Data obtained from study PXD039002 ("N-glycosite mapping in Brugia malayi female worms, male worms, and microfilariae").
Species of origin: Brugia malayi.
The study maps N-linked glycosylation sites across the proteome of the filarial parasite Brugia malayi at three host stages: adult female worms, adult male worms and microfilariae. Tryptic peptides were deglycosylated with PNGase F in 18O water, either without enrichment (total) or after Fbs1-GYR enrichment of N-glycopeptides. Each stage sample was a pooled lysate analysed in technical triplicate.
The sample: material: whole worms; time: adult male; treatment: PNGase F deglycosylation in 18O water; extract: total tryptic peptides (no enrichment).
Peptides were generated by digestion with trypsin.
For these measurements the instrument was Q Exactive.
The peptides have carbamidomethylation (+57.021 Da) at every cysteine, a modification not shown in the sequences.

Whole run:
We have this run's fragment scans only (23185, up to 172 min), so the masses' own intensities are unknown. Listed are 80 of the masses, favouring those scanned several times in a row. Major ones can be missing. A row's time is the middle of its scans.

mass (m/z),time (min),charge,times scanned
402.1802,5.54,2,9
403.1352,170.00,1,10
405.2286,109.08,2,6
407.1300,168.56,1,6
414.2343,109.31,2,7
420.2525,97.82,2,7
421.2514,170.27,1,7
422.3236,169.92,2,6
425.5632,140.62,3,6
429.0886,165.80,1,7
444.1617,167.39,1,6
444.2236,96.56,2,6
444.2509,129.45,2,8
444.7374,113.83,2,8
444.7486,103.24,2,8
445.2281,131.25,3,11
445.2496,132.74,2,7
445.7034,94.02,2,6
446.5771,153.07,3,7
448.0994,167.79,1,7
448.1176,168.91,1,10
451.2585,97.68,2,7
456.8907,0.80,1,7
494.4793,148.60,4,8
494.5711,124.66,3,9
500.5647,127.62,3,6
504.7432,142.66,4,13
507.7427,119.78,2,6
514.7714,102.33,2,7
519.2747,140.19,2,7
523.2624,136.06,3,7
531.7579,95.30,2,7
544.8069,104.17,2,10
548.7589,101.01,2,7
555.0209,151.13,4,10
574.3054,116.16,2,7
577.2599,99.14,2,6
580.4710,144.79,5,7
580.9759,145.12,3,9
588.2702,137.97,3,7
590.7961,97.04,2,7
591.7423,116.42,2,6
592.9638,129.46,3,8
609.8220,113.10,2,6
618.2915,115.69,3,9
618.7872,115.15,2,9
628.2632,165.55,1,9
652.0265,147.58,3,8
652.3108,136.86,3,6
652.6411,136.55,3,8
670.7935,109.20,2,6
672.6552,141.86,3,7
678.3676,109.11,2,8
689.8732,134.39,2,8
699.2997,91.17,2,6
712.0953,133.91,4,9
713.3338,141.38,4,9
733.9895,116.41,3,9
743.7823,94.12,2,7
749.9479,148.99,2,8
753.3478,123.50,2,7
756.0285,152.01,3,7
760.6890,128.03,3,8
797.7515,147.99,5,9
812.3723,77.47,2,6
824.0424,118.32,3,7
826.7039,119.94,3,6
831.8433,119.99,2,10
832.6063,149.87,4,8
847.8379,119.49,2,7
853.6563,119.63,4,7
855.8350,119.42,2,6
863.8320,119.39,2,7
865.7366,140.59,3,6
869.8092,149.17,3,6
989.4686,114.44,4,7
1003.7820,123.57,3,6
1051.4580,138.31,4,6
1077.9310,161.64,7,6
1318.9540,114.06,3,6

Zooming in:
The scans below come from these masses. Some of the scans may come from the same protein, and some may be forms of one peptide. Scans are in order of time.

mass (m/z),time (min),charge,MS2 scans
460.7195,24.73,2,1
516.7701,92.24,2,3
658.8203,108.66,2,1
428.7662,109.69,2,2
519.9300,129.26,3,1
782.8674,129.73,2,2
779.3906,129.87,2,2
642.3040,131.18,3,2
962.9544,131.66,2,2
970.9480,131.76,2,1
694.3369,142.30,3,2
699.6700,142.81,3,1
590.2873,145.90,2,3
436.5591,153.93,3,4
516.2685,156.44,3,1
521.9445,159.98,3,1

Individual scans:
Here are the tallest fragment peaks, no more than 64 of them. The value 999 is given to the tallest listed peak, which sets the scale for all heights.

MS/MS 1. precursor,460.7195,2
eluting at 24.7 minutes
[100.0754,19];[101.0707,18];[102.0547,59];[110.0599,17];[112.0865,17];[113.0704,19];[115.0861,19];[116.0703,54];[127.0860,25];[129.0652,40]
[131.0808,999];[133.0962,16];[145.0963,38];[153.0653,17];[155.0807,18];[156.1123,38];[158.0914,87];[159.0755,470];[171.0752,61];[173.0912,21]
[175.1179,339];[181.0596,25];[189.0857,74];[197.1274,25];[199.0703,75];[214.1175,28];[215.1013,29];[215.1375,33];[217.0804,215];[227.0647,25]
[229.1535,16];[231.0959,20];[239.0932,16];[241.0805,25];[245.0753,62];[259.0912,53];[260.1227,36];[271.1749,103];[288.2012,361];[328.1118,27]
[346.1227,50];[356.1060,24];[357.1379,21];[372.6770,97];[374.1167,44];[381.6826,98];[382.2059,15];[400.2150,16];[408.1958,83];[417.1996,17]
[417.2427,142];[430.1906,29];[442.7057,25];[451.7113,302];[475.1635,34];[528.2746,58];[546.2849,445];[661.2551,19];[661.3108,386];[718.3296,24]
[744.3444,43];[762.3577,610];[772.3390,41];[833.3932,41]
Annotated peaks: [(131.0808, "a2"), (762.3577, "y6"), (159.0755, "b2"), (546.2849, "y4"), (661.3108, "y5"), (288.2012, "y2"), (175.1179, "y1"), (451.7113, "prec-H2O++"), (217.0804, "int TD"), (417.2427, "y3"), (271.1749, "y2-NH3"), (381.6826, "y6++"), (372.6770, "y6-H2O++"), (158.0914, "y1-NH3"), (408.1958, "y7-H2O++"), (199.0703, "int TD-H2O"), (189.0857, "int TD-CO"), (245.0753, "int DE"), (102.0547, "immonium E"), (528.2746, "y4-H2O"), (259.0912, "int EE"), (346.1227, "int TDE"), (374.1167, "int DEE"), (744.3444, "y6-H2O"), (833.3932, "y7"), (145.0963, "int AT-CO"), (260.1227, "b3"), (475.1635, "int TDEE"), (328.1118, "int TDE-H2O"), (241.0805, "int EE-H2O"), (227.0647, "int DE-H2O"), (356.1060, "int DEE-H2O"), (357.1379, "b4-H2O"), (173.0912, "int AT"), (231.0959, "int EE-CO"), (155.0807, "int AT-H2O"), (417.1996, "y7++"), (112.0865, "immonium R-NH3"), (400.2150, "y3-NH3")]
Top candidate: SATDEEIR, almost certain
Source protein: Myosin heavy chain B (MHC B), putative (Bm3307, A0A4E9FJB5)

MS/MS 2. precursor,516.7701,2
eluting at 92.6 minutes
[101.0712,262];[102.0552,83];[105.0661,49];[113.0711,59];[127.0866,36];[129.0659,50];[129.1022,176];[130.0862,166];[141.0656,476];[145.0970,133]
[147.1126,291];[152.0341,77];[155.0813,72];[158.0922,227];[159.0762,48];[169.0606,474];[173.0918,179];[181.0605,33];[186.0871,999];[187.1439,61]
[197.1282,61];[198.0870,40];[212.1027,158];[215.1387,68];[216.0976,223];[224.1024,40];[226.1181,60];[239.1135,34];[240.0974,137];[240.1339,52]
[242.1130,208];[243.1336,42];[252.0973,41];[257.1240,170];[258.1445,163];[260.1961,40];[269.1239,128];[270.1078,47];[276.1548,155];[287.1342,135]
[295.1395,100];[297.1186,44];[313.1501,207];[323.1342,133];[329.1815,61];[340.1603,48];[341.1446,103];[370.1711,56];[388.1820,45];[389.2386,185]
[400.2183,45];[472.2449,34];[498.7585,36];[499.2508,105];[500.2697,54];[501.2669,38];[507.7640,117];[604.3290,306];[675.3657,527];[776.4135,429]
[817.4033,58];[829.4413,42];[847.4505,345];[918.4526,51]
Annotated peaks: [(186.0871, "b2"), (675.3657, "y6"), (141.0656, "int AS-H2O"), (169.0606, "b2-NH3"), (776.4135, "y7"), (847.4505, "y8"), (604.3290, "y5"), (147.1126, "y1"), (101.0712, "immonium Q"), (158.0922, "a2"), (216.0976, "int SQ"), (389.2386, "y3"), (173.0918, "int AT"), (129.1022, "y1-H2O"), (257.1240, "b3"), (130.0862, "y1-NH3"), (258.1445, "y2-H2O"), (276.1548, "y2"), (240.0974, "b3-NH3"), (287.1342, "int NAT"), (145.0970, "int AT-CO"), (269.1239, "int NAT-H2O"), (507.7640, "prec-H2O++"), (341.1446, "b4-NH3"), (102.0552, "immonium E"), (155.0813, "int AT-H2O"), (215.1387, "int LE-CO"), (329.1815, "y6-H2O++"), (500.2697, "y4-NH3"), (159.0762, "int AS"), (340.1603, "b4-H2O"), (388.1820, "int TASQ"), (400.2183, "int ASQL"), (243.1336, "int LE"), (829.4413, "y8-H2O"), (198.0870, "int SQ-H2O"), (239.1135, "b3-H2O"), (472.2449, "y9-H2O++")]
Top candidate: ANATASQLEK, almost certain
Source protein: Myosin heavy chain B (MHC B), putative (Bm3307, A0A4E9FJB5)

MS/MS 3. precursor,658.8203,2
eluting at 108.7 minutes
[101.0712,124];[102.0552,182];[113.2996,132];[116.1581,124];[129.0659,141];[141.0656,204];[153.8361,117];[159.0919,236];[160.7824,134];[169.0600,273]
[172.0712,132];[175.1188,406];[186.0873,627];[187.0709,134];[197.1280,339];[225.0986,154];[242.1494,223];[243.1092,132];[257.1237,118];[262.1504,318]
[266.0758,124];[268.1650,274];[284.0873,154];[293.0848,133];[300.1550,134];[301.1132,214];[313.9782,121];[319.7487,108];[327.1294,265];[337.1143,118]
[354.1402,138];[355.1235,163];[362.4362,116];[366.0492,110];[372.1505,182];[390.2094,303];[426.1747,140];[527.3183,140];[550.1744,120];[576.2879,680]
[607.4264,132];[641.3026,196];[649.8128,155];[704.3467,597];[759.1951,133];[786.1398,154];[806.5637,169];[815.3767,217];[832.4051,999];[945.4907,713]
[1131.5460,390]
Annotated peaks: [(832.4051, "y6"), (945.4907, "y7"), (576.2879, "y4"), (186.0873, "b2"), (704.3467, "y5"), (175.1188, "y1"), (1131.5460, "y9"), (262.1504, "y2"), (390.2094, "y3"), (169.0600, "b2-NH3"), (159.0919, "immonium W"), (242.1494, "int IQ"), (815.3767, "y6-NH3"), (301.1132, "int NGE"), (372.1505, "b4"), (102.0552, "immonium E"), (355.1235, "b4-NH3"), (649.8128, "prec-H2O++"), (225.0986, "b3-H2O"), (354.1402, "b4-H2O"), (187.0709, "int GE"), (300.1550, "int GEI"), (243.1092, "b3"), (172.0712, "int NG"), (101.0712, "immonium Q"), (257.1237, "int QQ")]
Top candidate: ANGEIQQWQSR, almost certain
Source protein: Myosin heavy chain B (MHC B), putative (Bm3307, A0A4E9FJB5)

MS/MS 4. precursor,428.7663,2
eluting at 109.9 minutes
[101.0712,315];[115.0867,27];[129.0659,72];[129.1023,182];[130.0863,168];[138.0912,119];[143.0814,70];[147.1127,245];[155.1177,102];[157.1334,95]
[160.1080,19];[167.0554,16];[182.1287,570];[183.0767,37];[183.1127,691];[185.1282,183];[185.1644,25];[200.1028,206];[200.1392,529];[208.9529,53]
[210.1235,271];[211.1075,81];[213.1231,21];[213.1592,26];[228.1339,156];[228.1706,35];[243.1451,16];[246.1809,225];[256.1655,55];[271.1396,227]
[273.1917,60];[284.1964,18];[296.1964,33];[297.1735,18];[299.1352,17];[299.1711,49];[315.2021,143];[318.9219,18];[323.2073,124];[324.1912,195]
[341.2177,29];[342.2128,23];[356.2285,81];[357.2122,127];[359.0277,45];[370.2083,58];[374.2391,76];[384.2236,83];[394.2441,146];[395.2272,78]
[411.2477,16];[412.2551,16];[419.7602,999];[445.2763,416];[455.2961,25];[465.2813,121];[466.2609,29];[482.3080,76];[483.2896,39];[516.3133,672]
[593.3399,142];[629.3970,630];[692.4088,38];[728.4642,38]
Annotated peaks: [(419.7602, "prec-H2O++"), (516.3133, "y5"), (629.3970, "y6"), (200.1392, "a2"), (445.2763, "y4"), (101.0712, "a1"), (210.1235, "b2-H2O"), (147.1127, "y1"), (271.1396, "int AAQ"), (246.1809, "y2"), (200.1028, "int AQ"), (324.1912, "b3-NH3"), (185.1282, "int LA"), (129.1023, "y1-H2O"), (130.0863, "y1-NH3"), (228.1339, "b2"), (394.2441, "b4-H2O"), (315.2021, "y6++"), (593.3399, "b6-H2O"), (357.2122, "y3-NH3"), (323.2073, "b3-H2O"), (465.2813, "b5-H2O"), (157.1334, "int LA-CO"), (384.2236, "int LAAQ"), (356.2285, "y3-H2O"), (211.1075, "b2-NH3"), (395.2272, "b4-NH3"), (374.2391, "y3"), (143.0814, "int AA"), (370.2083, "int AAQV"), (256.1655, "int LAA"), (299.1711, "int AQV"), (483.2896, "b5"), (692.4088, "b7-H2O"), (728.4642, "y7"), (228.1706, "y2-H2O"), (341.2177, "b3"), (466.2609, "b5-NH3"), (115.0867, "int AA-CO"), (213.1592, "int VL"), (455.2961, "a5"), (185.1644, "int VL-CO"), (284.1964, "int VLA"), (412.2551, "b4")]
Top candidate: QVLAAQVK, almost certain
Source protein: Myosin heavy chain B (MHC B), putative (Bm3307, A0A4E9FJB5)

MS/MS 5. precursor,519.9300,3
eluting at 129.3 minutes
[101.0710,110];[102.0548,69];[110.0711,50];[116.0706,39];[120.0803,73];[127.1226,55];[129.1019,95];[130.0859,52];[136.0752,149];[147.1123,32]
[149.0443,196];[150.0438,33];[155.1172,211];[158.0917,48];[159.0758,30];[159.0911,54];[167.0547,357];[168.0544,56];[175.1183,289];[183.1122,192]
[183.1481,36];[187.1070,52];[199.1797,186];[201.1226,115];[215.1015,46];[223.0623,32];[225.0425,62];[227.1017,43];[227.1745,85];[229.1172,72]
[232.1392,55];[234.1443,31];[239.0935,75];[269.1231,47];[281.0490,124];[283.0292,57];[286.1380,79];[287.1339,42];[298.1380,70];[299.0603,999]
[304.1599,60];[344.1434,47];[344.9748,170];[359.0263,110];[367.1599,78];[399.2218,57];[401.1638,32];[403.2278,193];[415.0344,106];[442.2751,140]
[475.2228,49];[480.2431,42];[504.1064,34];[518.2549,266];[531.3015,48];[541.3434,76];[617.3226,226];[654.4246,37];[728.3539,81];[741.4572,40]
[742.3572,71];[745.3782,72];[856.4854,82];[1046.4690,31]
Annotated peaks: [(175.1183, "y1"), (518.2549, "y4"), (617.3226, "y5"), (403.2278, "y3"), (199.1797, "a2"), (101.0710, "immonium Q"), (227.1745, "b2"), (728.3539, "y6-NH3"), (286.1380, "int LGD"), (745.3782, "y6"), (742.3572, "b7"), (102.0548, "immonium E"), (304.1599, "y2"), (399.2218, "b4"), (158.0917, "y1-NH3"), (344.1434, "int DLD"), (287.1339, "y2-NH3"), (401.1638, "int GDLD"), (1046.4690, "y9")]
Top candidate: LLGDLDDAQVDVER, almost certain
Source protein: Myosin heavy chain B (MHC B), putative (Bm3307, A0A4E9FJB5)

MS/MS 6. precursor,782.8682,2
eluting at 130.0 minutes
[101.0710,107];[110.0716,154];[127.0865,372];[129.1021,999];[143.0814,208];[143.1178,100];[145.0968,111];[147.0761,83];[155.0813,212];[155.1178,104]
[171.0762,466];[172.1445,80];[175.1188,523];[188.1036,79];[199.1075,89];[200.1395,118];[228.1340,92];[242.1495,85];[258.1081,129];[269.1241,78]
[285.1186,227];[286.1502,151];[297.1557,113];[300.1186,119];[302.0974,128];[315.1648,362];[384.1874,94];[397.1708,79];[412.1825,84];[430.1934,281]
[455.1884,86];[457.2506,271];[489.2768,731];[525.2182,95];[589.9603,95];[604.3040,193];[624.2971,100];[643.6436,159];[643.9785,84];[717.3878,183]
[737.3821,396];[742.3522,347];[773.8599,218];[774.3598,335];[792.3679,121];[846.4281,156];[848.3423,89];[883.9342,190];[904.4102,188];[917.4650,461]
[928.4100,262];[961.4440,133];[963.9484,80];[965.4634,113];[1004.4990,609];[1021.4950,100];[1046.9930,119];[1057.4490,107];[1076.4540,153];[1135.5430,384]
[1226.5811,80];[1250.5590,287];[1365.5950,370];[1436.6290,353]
Annotated peaks: [(489.2768, "y4"), (1004.4990, "y9"), (175.1188, "y1"), (917.4650, "y8"), (1135.5430, "y10"), (1365.5950, "y12"), (315.1648, "b3"), (1436.6290, "y13"), (774.3598, "prec-NH3++"), (1250.5590, "y11"), (430.1934, "b4"), (773.8599, "prec-H2O++"), (604.3040, "y5"), (717.3878, "y6"), (846.4281, "y7"), (1076.4540, "b10"), (286.1502, "y2-NH3"), (302.0974, "int ADD"), (200.1395, "b2"), (297.1557, "b3-H2O"), (101.0710, "immonium Q"), (228.1340, "int VQ"), (848.3423, "b8"), (412.1825, "b4-H2O"), (172.1445, "a2")]
Top candidate: KADDMSAELDSVQR, almost certain
Source protein: Myosin heavy chain B (MHC B), putative (Bm3307, A0A4E9FJB5)

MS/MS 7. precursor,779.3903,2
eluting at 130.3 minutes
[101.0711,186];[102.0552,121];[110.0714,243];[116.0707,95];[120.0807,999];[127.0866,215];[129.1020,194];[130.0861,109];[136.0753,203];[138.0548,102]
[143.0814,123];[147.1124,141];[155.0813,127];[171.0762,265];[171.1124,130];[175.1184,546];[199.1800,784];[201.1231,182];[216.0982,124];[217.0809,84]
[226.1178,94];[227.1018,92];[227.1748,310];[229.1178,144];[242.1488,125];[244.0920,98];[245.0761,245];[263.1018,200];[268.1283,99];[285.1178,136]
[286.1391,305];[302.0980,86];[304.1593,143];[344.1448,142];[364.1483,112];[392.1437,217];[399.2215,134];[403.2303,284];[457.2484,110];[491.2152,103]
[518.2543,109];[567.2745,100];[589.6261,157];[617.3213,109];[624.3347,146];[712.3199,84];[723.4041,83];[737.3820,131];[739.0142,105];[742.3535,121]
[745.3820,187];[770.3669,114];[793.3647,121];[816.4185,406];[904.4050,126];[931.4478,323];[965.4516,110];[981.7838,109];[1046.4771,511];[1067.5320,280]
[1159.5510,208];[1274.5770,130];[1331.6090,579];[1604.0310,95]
The same neutral mass as scan 5, at another charge. Shared peaks include scan 5's b7, y1, y2, y3, y4, y5, y6 and y9.
Annotated peaks: [(199.1800, "a2"), (1331.6090, "y12"), (175.1184, "y1"), (1046.4771, "y9"), (816.4185, "y7"), (931.4478, "y8"), (227.1748, "b2"), (286.1391, "int LGD"), (403.2303, "y3"), (1159.5510, "y10"), (745.3820, "y6"), (101.0711, "immonium Q"), (304.1593, "y2"), (344.1448, "int DLD"), (399.2215, "b4"), (1274.5770, "y11"), (102.0552, "immonium E"), (742.3535, "b7"), (617.3213, "y5"), (518.2543, "y4"), (302.0980, "int DDA")]
Top candidate: LLGDLDDAQVDVER, almost certain
Source protein: Myosin heavy chain B (MHC B), putative (Bm3307, A0A4E9FJB5)

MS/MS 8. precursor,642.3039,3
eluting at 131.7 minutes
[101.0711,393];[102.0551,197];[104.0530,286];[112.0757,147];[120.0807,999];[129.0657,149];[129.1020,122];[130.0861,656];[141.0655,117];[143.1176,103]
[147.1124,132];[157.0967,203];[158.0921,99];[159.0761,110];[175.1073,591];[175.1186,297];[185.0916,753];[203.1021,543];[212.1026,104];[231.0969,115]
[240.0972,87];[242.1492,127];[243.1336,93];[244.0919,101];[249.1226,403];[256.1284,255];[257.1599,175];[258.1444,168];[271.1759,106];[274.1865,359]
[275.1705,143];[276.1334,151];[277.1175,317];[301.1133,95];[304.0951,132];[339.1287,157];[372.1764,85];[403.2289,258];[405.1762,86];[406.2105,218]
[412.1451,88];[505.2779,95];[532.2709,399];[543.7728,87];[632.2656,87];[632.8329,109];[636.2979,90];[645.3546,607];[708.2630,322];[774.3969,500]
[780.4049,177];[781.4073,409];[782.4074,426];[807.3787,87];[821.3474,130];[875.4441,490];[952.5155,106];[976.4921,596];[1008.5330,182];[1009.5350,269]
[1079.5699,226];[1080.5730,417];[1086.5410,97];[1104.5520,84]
Annotated peaks: [(120.0807, "immonium F"), (185.0916, "int TT-H2O"), (645.3546, "y5"), (976.4921, "y8"), (175.1073, "int TT-CO"), (203.1021, "int TT"), (774.3969, "y6"), (875.4441, "y7"), (249.1226, "a2"), (532.2709, "y4"), (101.0711, "immonium Q"), (274.1865, "y2"), (708.2630, "b6"), (277.1175, "b2"), (175.1186, "y1"), (104.0530, "immonium M"), (403.2289, "y3"), (102.0551, "immonium E"), (257.1599, "y2-NH3"), (304.0951, "int DGM"), (821.3474, "b7"), (242.1492, "int LQ"), (231.0969, "int TE"), (244.0919, "int QD"), (158.0921, "y1-NH3"), (1086.5410, "y9-H2O"), (301.1133, "int QDG"), (243.1336, "int EL"), (636.2979, "prec-H2O+++"), (543.7728, "y9-H2O++"), (405.1762, "b3"), (372.1764, "int ELE"), (1104.5520, "y9")]
Top candidate: FEQDGMLQTTELEEVR, almost certain
Source protein: Myosin heavy chain B (MHC B), putative (Bm3307, A0A4E9FJB5)

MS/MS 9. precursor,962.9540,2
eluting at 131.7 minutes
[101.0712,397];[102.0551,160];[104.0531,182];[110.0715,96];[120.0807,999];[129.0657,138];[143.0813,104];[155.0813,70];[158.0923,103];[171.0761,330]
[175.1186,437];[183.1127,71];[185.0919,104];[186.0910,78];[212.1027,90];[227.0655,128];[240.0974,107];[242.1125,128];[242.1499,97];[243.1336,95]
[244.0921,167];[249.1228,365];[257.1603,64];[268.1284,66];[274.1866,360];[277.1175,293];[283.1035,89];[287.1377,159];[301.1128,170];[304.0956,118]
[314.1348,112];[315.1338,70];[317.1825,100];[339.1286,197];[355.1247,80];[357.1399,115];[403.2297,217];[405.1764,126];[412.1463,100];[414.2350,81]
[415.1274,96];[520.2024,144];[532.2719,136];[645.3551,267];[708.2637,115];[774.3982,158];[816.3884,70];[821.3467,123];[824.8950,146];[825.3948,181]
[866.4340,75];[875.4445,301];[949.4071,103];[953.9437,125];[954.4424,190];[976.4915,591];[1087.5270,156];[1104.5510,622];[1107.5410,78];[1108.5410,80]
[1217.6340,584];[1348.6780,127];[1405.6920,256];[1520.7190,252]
The same neutral mass as scan 8, in a different charge state and at about the same time. The peaks in common include scan 8's y2, y3, y4, y5, y6, y7, y8 and y9.
Annotated peaks: [(120.0807, "immonium F"), (1104.5510, "y9"), (976.4915, "y8"), (1217.6340, "y10"), (175.1186, "y1"), (101.0712, "immonium Q"), (249.1228, "a2"), (274.1866, "y2"), (875.4445, "y7"), (277.1175, "b2"), (645.3551, "y5"), (1405.6920, "y12"), (1520.7190, "y13"), (403.2297, "y3"), (954.4424, "prec-NH3++"), (104.0531, "immonium M"), (825.3948, "y14++ iso1"), (301.1128, "int QDG"), (244.0921, "int QD"), (102.0551, "immonium E"), (774.3982, "y6"), (1087.5270, "y9-NH3"), (824.8950, "y14++"), (520.2024, "b4"), (532.2719, "y4"), (1348.6780, "y11"), (405.1764, "b3"), (953.9437, "prec-H2O++"), (821.3467, "b7"), (304.0956, "int DGM"), (708.2637, "b6"), (158.0923, "y1-NH3"), (949.4071, "b8"), (242.1499, "int LQ"), (243.1336, "int EL"), (816.3884, "y14-NH3++"), (257.1603, "y2-NH3")]
Top candidate: FEQDGMLQTTELEEVR, almost certain
Source protein: Myosin heavy chain B (MHC B), putative (Bm3307, A0A4E9FJB5)

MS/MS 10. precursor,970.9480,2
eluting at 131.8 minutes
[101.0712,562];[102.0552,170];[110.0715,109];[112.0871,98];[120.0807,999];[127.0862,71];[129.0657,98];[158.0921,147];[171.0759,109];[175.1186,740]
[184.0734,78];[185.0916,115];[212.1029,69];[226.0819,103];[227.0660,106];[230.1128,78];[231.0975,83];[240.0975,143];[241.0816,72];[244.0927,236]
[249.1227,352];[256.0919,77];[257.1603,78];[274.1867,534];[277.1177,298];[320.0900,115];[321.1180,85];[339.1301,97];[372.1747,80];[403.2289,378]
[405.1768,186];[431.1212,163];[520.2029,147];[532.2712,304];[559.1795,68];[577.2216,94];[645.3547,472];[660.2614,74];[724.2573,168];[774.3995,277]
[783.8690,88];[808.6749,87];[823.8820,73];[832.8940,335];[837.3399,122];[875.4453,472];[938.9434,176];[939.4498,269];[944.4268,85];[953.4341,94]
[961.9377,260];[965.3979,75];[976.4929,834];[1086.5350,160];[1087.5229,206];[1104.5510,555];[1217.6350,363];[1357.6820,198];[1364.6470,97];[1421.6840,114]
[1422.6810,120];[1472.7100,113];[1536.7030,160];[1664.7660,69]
Against scan 9, this peptide measures about 15.99 Da heavier. The peaks in common include scan 9's y3, y4, y5, y6, y7, y8, y9 and y10. Moved by the same mass: scan 9's b6 to 724.2573, b7 to 837.3399, b8 to 965.3979, y12 to 1421.6840, y13 to 1536.7030.
Annotated peaks: [(120.0807, "immonium F"), (976.4929, "y8"), (175.1186, "y1"), (101.0712, "immonium Q"), (1104.5510, "y9"), (274.1867, "y2"), (645.3547, "y5"), (875.4453, "y7"), (403.2289, "y3"), (1217.6350, "y10"), (249.1227, "a2"), (832.8940, "y14++"), (532.2712, "y4"), (277.1177, "b2"), (774.3995, "y6"), (939.4498, "prec-CH4SO++ iso1"), (961.9377, "prec-H2O++"), (244.0927, "int QD"), (1087.5229, "y9-NH3"), (405.1768, "b3"), (938.9434, "prec-CH4SO++"), (102.0552, "immonium E"), (724.2573, "b6"), (1086.5350, "y9-H2O"), (1536.7030, "y13"), (158.0921, "y1-NH3"), (520.2029, "b4"), (837.3399, "b7"), (1422.6810, "y12 iso1"), (320.0900, "int DGM[Oxidation]"), (1421.6840, "y12"), (1472.7100, "y13-CH4SO"), (112.0871, "immonium R-NH3"), (577.2216, "b5"), (231.0975, "int TE"), (372.1747, "int ELE"), (257.1603, "y2-NH3"), (230.1128, "int QT"), (965.3979, "b8"), (660.2614, "b6-CH4SO"), (823.8820, "y14-H2O++"), (1664.7660, "y14"), (212.1029, "int QT-H2O")]
Top candidate: FEQDGM[Oxidation]LQTTELEEVR, almost certain
Source protein: Myosin heavy chain B (MHC B), putative (Bm3307, A0A4E9FJB5)

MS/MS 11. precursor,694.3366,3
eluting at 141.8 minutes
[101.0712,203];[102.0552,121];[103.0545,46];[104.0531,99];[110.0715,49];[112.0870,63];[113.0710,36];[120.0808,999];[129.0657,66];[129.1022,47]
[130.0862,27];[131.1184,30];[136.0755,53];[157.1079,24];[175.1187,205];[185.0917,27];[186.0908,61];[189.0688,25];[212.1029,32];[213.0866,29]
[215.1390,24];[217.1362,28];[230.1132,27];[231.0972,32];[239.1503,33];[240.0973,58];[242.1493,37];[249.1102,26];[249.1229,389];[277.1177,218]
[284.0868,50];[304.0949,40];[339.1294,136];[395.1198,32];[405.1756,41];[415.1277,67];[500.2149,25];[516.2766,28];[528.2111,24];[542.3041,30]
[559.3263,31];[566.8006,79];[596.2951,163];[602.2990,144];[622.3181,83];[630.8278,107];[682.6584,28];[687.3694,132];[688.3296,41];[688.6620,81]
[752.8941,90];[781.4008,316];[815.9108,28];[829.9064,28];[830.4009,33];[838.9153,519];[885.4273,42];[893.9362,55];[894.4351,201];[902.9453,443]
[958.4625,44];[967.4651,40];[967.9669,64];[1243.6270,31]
Compared with scan 9, this peptide measures about 156.09 Da heavier. Recurring here: scan 9's b2, b3 and y1. Moved by the same mass, divided by the ion's charge: that scan's y3 to 559.3263 (y4 here), y14++ to 902.9453 (y15++ here).
Annotated peaks: [(120.0808, "immonium F"), (838.9153, "y14++"), (902.9453, "y15++"), (249.1229, "a2"), (781.4008, "y13++"), (277.1177, "b2"), (175.1187, "y1"), (101.0712, "immonium Q"), (894.4351, "y15-NH3++"), (602.2990, "y15+++"), (687.3694, "y11++"), (102.0552, "immonium E"), (630.8278, "y10++"), (104.0531, "immonium M"), (752.8941, "y12++"), (622.3181, "y10-NH3++"), (688.6620, "prec-NH3+++"), (566.8006, "y9++"), (967.9669, "y16++ iso1"), (112.0870, "immonium R-NH3"), (893.9362, "y15-H2O++"), (958.4625, "y16-H2O++"), (688.3296, "prec-H2O+++"), (405.1756, "b3"), (304.0949, "int DGM"), (967.4651, "y16++"), (242.1493, "int LQ"), (830.4009, "y14-NH3++"), (231.0972, "int TE"), (212.1029, "int QT-H2O"), (1243.6270, "y10-NH3"), (559.3263, "y4"), (542.3041, "y4-NH3"), (213.0866, "int TE-H2O"), (516.2766, "y8++"), (829.9064, "y14-H2O++"), (230.1132, "int QT"), (189.0688, "int GM"), (157.1079, "y1-H2O")]
Top candidate: FEQDGMLQTTELEEVRR, almost certain
Source protein: Myosin heavy chain B (MHC B), putative (Bm3307, A0A4E9FJB5)

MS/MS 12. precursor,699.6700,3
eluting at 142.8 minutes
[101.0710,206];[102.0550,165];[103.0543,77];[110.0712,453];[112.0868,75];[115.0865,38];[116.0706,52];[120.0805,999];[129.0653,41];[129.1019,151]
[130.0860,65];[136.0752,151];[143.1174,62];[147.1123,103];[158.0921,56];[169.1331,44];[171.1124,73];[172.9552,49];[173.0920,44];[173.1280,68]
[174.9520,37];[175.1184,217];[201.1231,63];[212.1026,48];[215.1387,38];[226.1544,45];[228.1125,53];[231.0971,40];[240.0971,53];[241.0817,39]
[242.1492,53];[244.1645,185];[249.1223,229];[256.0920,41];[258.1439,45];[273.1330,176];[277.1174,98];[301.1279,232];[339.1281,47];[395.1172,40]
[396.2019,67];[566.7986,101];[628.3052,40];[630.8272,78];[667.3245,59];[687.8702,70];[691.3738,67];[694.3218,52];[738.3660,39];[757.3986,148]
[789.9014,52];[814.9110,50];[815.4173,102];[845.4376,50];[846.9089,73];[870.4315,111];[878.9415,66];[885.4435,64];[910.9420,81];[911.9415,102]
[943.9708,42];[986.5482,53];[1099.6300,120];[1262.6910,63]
Against scan 11, the neutral mass is about 16.00 Da heavier. The peaks in common include scan 11's b2, y1, y9++ and y10++. Shifted by that mass, divided by the ion's charge: scan 11's y14++ to 846.9089, y15++ to 910.9420.
Annotated peaks: [(120.0805, "immonium F"), (249.1223, "a2"), (175.1184, "y1"), (101.0710, "immonium Q"), (102.0550, "immonium E"), (566.7986, "y9++"), (277.1174, "b2"), (910.9420, "y15++"), (630.8272, "y10++"), (112.0868, "immonium R-NH3"), (846.9089, "y14++"), (878.9415, "y15-CH4SO++"), (158.0921, "y1-NH3"), (814.9110, "y14-CH4SO++")]
Top candidate: FEQDGM[Oxidation]LQTTELEEVRR, highly likely
Source protein: Myosin heavy chain B (MHC B), putative (Bm3307, A0A4E9FJB5)

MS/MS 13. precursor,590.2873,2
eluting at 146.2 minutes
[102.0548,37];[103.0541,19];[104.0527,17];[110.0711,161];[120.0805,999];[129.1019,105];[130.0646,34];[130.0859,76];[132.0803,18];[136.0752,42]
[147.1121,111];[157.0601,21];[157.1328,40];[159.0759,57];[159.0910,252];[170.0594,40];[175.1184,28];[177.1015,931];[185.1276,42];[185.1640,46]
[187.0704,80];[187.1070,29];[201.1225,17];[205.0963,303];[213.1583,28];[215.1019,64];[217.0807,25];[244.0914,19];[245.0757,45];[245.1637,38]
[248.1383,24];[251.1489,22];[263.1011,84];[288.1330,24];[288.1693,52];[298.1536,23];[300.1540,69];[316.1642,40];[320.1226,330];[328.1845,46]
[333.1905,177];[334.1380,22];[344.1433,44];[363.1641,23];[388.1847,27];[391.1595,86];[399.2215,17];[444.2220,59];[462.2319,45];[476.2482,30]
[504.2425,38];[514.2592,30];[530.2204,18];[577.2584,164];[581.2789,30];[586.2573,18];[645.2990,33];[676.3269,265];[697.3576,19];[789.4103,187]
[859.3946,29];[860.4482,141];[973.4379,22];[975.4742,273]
Annotated peaks: [(120.0805, "immonium F"), (177.1015, "a2"), (320.1226, "b3"), (205.0963, "b2"), (975.4742, "y8"), (676.3269, "y5"), (159.0910, "immonium W"), (789.4103, "y6"), (333.1905, "y2"), (577.2584, "y4"), (860.4482, "y7"), (147.1121, "y1"), (129.1019, "y1-H2O"), (391.1595, "b4"), (263.1011, "int FD"), (187.0704, "int DA"), (130.0859, "y1-NH3"), (300.1540, "int DAL"), (215.1019, "int VD"), (444.2220, "y3-H2O"), (159.0759, "int DA-CO"), (328.1845, "int LVD"), (185.1640, "int LV-CO"), (245.0757, "int DE"), (462.2319, "y3"), (344.1433, "int VDE"), (185.1276, "int AL"), (157.1328, "int AL-CO"), (316.1642, "y2-NH3"), (504.2425, "b5"), (102.0548, "immonium E"), (581.2789, "prec-H2O++"), (476.2482, "a5"), (187.1070, "int VD-CO"), (213.1583, "int LV"), (217.0807, "int DE-CO"), (363.1641, "a4"), (334.1380, "int FDA"), (530.2204, "int VDEW"), (399.2215, "int DALV")]
Top candidate: GFDALVDEWK, almost certain
Source protein: Myosin heavy chain B (MHC B), putative (Bm3307, A0A4E9FJB5)

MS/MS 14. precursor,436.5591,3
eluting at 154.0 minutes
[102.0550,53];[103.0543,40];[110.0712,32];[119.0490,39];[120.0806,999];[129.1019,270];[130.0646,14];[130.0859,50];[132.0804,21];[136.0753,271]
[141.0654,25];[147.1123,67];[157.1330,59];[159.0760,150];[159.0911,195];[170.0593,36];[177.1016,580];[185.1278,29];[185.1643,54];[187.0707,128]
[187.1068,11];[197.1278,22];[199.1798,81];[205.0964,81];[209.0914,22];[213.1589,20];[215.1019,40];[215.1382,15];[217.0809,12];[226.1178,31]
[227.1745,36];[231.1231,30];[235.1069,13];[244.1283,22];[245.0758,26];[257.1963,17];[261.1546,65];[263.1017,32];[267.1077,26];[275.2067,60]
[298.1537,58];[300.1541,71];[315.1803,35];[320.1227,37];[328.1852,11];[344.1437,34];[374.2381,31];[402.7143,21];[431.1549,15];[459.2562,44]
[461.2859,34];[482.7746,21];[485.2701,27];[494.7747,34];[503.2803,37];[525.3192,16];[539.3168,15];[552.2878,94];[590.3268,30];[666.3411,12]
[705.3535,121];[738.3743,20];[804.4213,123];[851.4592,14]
Compared with scan 13, this peptide measures about 128.10 Da heavier. Shared peaks include that scan's b2, b3 and y1. Moved by the same mass: scan 13's y2 to 461.2859 (y3 here), y3 to 590.3268 (y4 here), y4 to 705.3535 (y5 here), y5 to 804.4213 (y6 here).
Annotated peaks: [(120.0806, "immonium F"), (177.1016, "a2"), (129.1019, "y1-H2O"), (159.0911, "immonium W"), (159.0760, "int DA-CO"), (187.0707, "int DA"), (804.4213, "y6"), (705.3535, "y5"), (552.2878, "y9++"), (205.0964, "b2"), (300.1541, "int DAL"), (147.1123, "y1"), (275.2067, "y2"), (157.1330, "int AL-CO"), (185.1643, "int LV-CO"), (102.0550, "immonium E"), (130.0859, "y1-NH3"), (459.2562, "y7++"), (215.1019, "int VD"), (320.1227, "b3"), (315.1803, "int WK"), (494.7747, "y8++"), (461.2859, "y3"), (344.1437, "int VDE"), (263.1017, "int FD"), (590.3268, "y4"), (185.1278, "int AL"), (245.0758, "int DE"), (402.7143, "y6++"), (213.1589, "int LV"), (257.1963, "y2-H2O"), (431.1549, "int DEW"), (235.1069, "int FD-CO"), (217.0809, "int DE-CO"), (328.1852, "int LVD"), (187.1068, "int VD-CO")]
Top candidate: GFDALVDEWKK, almost certain
Source protein: Myosin heavy chain B (MHC B), putative (Bm3307, A0A4E9FJB5)

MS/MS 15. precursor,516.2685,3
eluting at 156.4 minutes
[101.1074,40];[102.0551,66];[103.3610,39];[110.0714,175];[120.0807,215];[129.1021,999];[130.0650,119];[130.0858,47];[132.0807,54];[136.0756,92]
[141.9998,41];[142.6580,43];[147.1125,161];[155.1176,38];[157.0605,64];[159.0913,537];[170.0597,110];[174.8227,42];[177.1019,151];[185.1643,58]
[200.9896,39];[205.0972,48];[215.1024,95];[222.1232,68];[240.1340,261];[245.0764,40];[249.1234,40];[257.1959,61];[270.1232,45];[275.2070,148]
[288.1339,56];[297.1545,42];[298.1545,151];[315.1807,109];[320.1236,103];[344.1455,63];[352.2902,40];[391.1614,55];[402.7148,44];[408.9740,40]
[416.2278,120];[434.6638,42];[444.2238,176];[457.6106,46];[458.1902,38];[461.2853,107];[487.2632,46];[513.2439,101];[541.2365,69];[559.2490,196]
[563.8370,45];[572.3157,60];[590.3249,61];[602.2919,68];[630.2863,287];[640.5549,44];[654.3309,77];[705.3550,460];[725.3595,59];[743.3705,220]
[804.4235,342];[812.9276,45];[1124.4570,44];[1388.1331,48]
Against scan 14, this peptide measures about 239.13 Da heavier. The peaks in common include that scan's y1, y2, y3, y4, y5, y6 and y6++. Shifted by that mass: scan 14's b2 to 444.2238 (b4 here), b3 to 559.2490 (b5 here).
Annotated peaks: [(129.1021, "y1-H2O"), (159.0913, "immonium W"), (705.3550, "y5"), (804.4235, "y6"), (630.2863, "b6"), (240.1340, "b2"), (743.3705, "b7"), (120.0807, "immonium F"), (559.2490, "b5"), (444.2238, "b4"), (147.1125, "y1"), (177.1019, "int GF-CO"), (275.2070, "y2"), (416.2278, "a4"), (315.1807, "int WK"), (461.2853, "y3"), (320.1236, "int GFD"), (215.1024, "int VD"), (654.3309, "y11++"), (541.2365, "b5-H2O"), (222.1232, "b2-H2O"), (602.2919, "a6"), (102.0551, "immonium E"), (344.1455, "int VDE"), (590.3249, "y4"), (257.1959, "y2-H2O"), (572.3157, "y4-H2O"), (725.3595, "b7-H2O"), (391.1614, "int GFDA"), (205.0972, "int GF"), (130.0858, "y1-NH3"), (402.7148, "y6++"), (297.1545, "b3"), (101.1074, "immonium K"), (245.0764, "int DE")]
Top candidate: [Gln->pyro-Glu]-QKGFDALVDEWKK, almost certain
Source protein: Myosin heavy chain B (MHC B), putative (Bm3307, A0A4E9FJB5)

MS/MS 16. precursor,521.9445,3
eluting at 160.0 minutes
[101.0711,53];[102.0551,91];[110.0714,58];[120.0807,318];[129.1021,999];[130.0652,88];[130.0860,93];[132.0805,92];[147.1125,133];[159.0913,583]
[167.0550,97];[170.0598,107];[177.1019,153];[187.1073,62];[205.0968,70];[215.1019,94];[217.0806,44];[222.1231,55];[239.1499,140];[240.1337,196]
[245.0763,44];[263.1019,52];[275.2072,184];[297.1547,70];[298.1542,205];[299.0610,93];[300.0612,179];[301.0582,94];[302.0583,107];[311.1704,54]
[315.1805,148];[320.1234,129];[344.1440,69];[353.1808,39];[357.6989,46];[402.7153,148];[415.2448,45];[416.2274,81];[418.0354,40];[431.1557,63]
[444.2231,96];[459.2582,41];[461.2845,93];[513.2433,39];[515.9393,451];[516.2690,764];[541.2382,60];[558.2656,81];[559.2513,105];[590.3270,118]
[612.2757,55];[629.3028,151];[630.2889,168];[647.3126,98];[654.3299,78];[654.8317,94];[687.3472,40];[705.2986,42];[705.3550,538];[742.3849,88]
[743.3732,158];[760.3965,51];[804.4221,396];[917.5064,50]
Relative to scan 15, this peptide measures about 17.03 Da heavier. Shared peaks include scan 15's y1, y2, y3, y4, y5, y6, y6++ and y11++. Moved by the same mass: scan 15's b6 to 647.3126, b7 to 760.3965.
Annotated peaks: [(129.1021, "y1-H2O"), (516.2690, "prec-NH3+++"), (159.0913, "immonium W"), (705.3550, "y5"), (515.9393, "prec-H2O+++"), (804.4221, "y6"), (120.0807, "b2-H2O++"), (240.1337, "b2-NH3"), (275.2072, "y2"), (630.2889, "b6-NH3"), (743.3732, "b7-NH3"), (177.1019, "int GF-CO"), (629.3028, "b6-H2O"), (315.1805, "int WK"), (402.7153, "y6++"), (239.1499, "b2-H2O"), (147.1125, "y1"), (320.1234, "int GFD"), (590.3270, "y4"), (559.2513, "b5-NH3"), (647.3126, "b6"), (444.2231, "b4-NH3"), (654.8317, "y11++ iso1"), (215.1019, "int VD"), (461.2845, "y3"), (130.0860, "y1-NH3"), (102.0551, "immonium E"), (742.3849, "b7-H2O"), (558.2656, "b5-H2O"), (654.3299, "y11++"), (205.0968, "int GF"), (297.1547, "b3-NH3"), (344.1440, "int VDE"), (431.1557, "int DEW"), (187.1073, "int VD-CO"), (222.1231, "b4-H2O++"), (101.0711, "a1"), (263.1019, "int FD"), (760.3965, "b7"), (917.5064, "y7"), (245.0763, "int DE"), (217.0806, "int DE-CO"), (459.2582, "y7++"), (687.3472, "y5-H2O"), (353.1808, "y5++")]
Top candidate: QKGFDALVDEWKK, almost certain
Source protein: Myosin heavy chain B (MHC B), putative (Bm3307, A0A4E9FJB5)

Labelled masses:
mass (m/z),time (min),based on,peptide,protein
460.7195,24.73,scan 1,SATDEEIR,"Myosin heavy chain B (MHC B), putative (A0A4E9FJB5)"
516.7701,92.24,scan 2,ANATASQLEK,"Myosin heavy chain B (MHC B), putative (A0A4E9FJB5)"
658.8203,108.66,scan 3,ANGEIQQWQSR,"Myosin heavy chain B (MHC B), putative (A0A4E9FJB5)"
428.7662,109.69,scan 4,QVLAAQVK,"Myosin heavy chain B (MHC B), putative (A0A4E9FJB5)"
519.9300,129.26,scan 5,LLGDLDDAQVDVER,"Myosin heavy chain B (MHC B), putative (A0A4E9FJB5)"
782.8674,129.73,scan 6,KADDMSAELDSVQR,"Myosin heavy chain B (MHC B), putative (A0A4E9FJB5)"
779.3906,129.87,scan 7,LLGDLDDAQVDVER,"Myosin heavy chain B (MHC B), putative (A0A4E9FJB5)"
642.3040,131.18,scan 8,FEQDGMLQTTELEEVR,"Myosin heavy chain B (MHC B), putative (A0A4E9FJB5)"
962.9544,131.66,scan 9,FEQDGMLQTTELEEVR,"Myosin heavy chain B (MHC B), putative (A0A4E9FJB5)"
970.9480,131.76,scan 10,FEQDGM[Oxidation]LQTTELEEVR,"Myosin heavy chain B (MHC B), putative (A0A4E9FJB5)"
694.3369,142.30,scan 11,FEQDGMLQTTELEEVRR,"Myosin heavy chain B (MHC B), putative (A0A4E9FJB5)"
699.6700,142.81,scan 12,FEQDGM[Oxidation]LQTTELEEVRR,"Myosin heavy chain B (MHC B), putative (A0A4E9FJB5)"
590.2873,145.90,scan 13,GFDALVDEWK,"Myosin heavy chain B (MHC B), putative (A0A4E9FJB5)"
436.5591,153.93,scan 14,GFDALVDEWKK,"Myosin heavy chain B (MHC B), putative (A0A4E9FJB5)"
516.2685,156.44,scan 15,[Gln->pyro-Glu]-QKGFDALVDEWKK,"Myosin heavy chain B (MHC B), putative (A0A4E9FJB5)"
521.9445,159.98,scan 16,QKGFDALVDEWKK,"Myosin heavy chain B (MHC B), putative (A0A4E9FJB5)"

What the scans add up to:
- Scans 1, 2, 3, 4, 5, 6, 7, 8, 9, 10, 11, 12, 13, 14, 15 and 16: 11 peptides of Myosin heavy chain B (MHC B), putative (Bm3307, A0A4E9FJB5). These scans cover residues 1331-1338, 1341-1348, 1378-1405, 1435-1458 and 1460-1486 of its 1970 residues.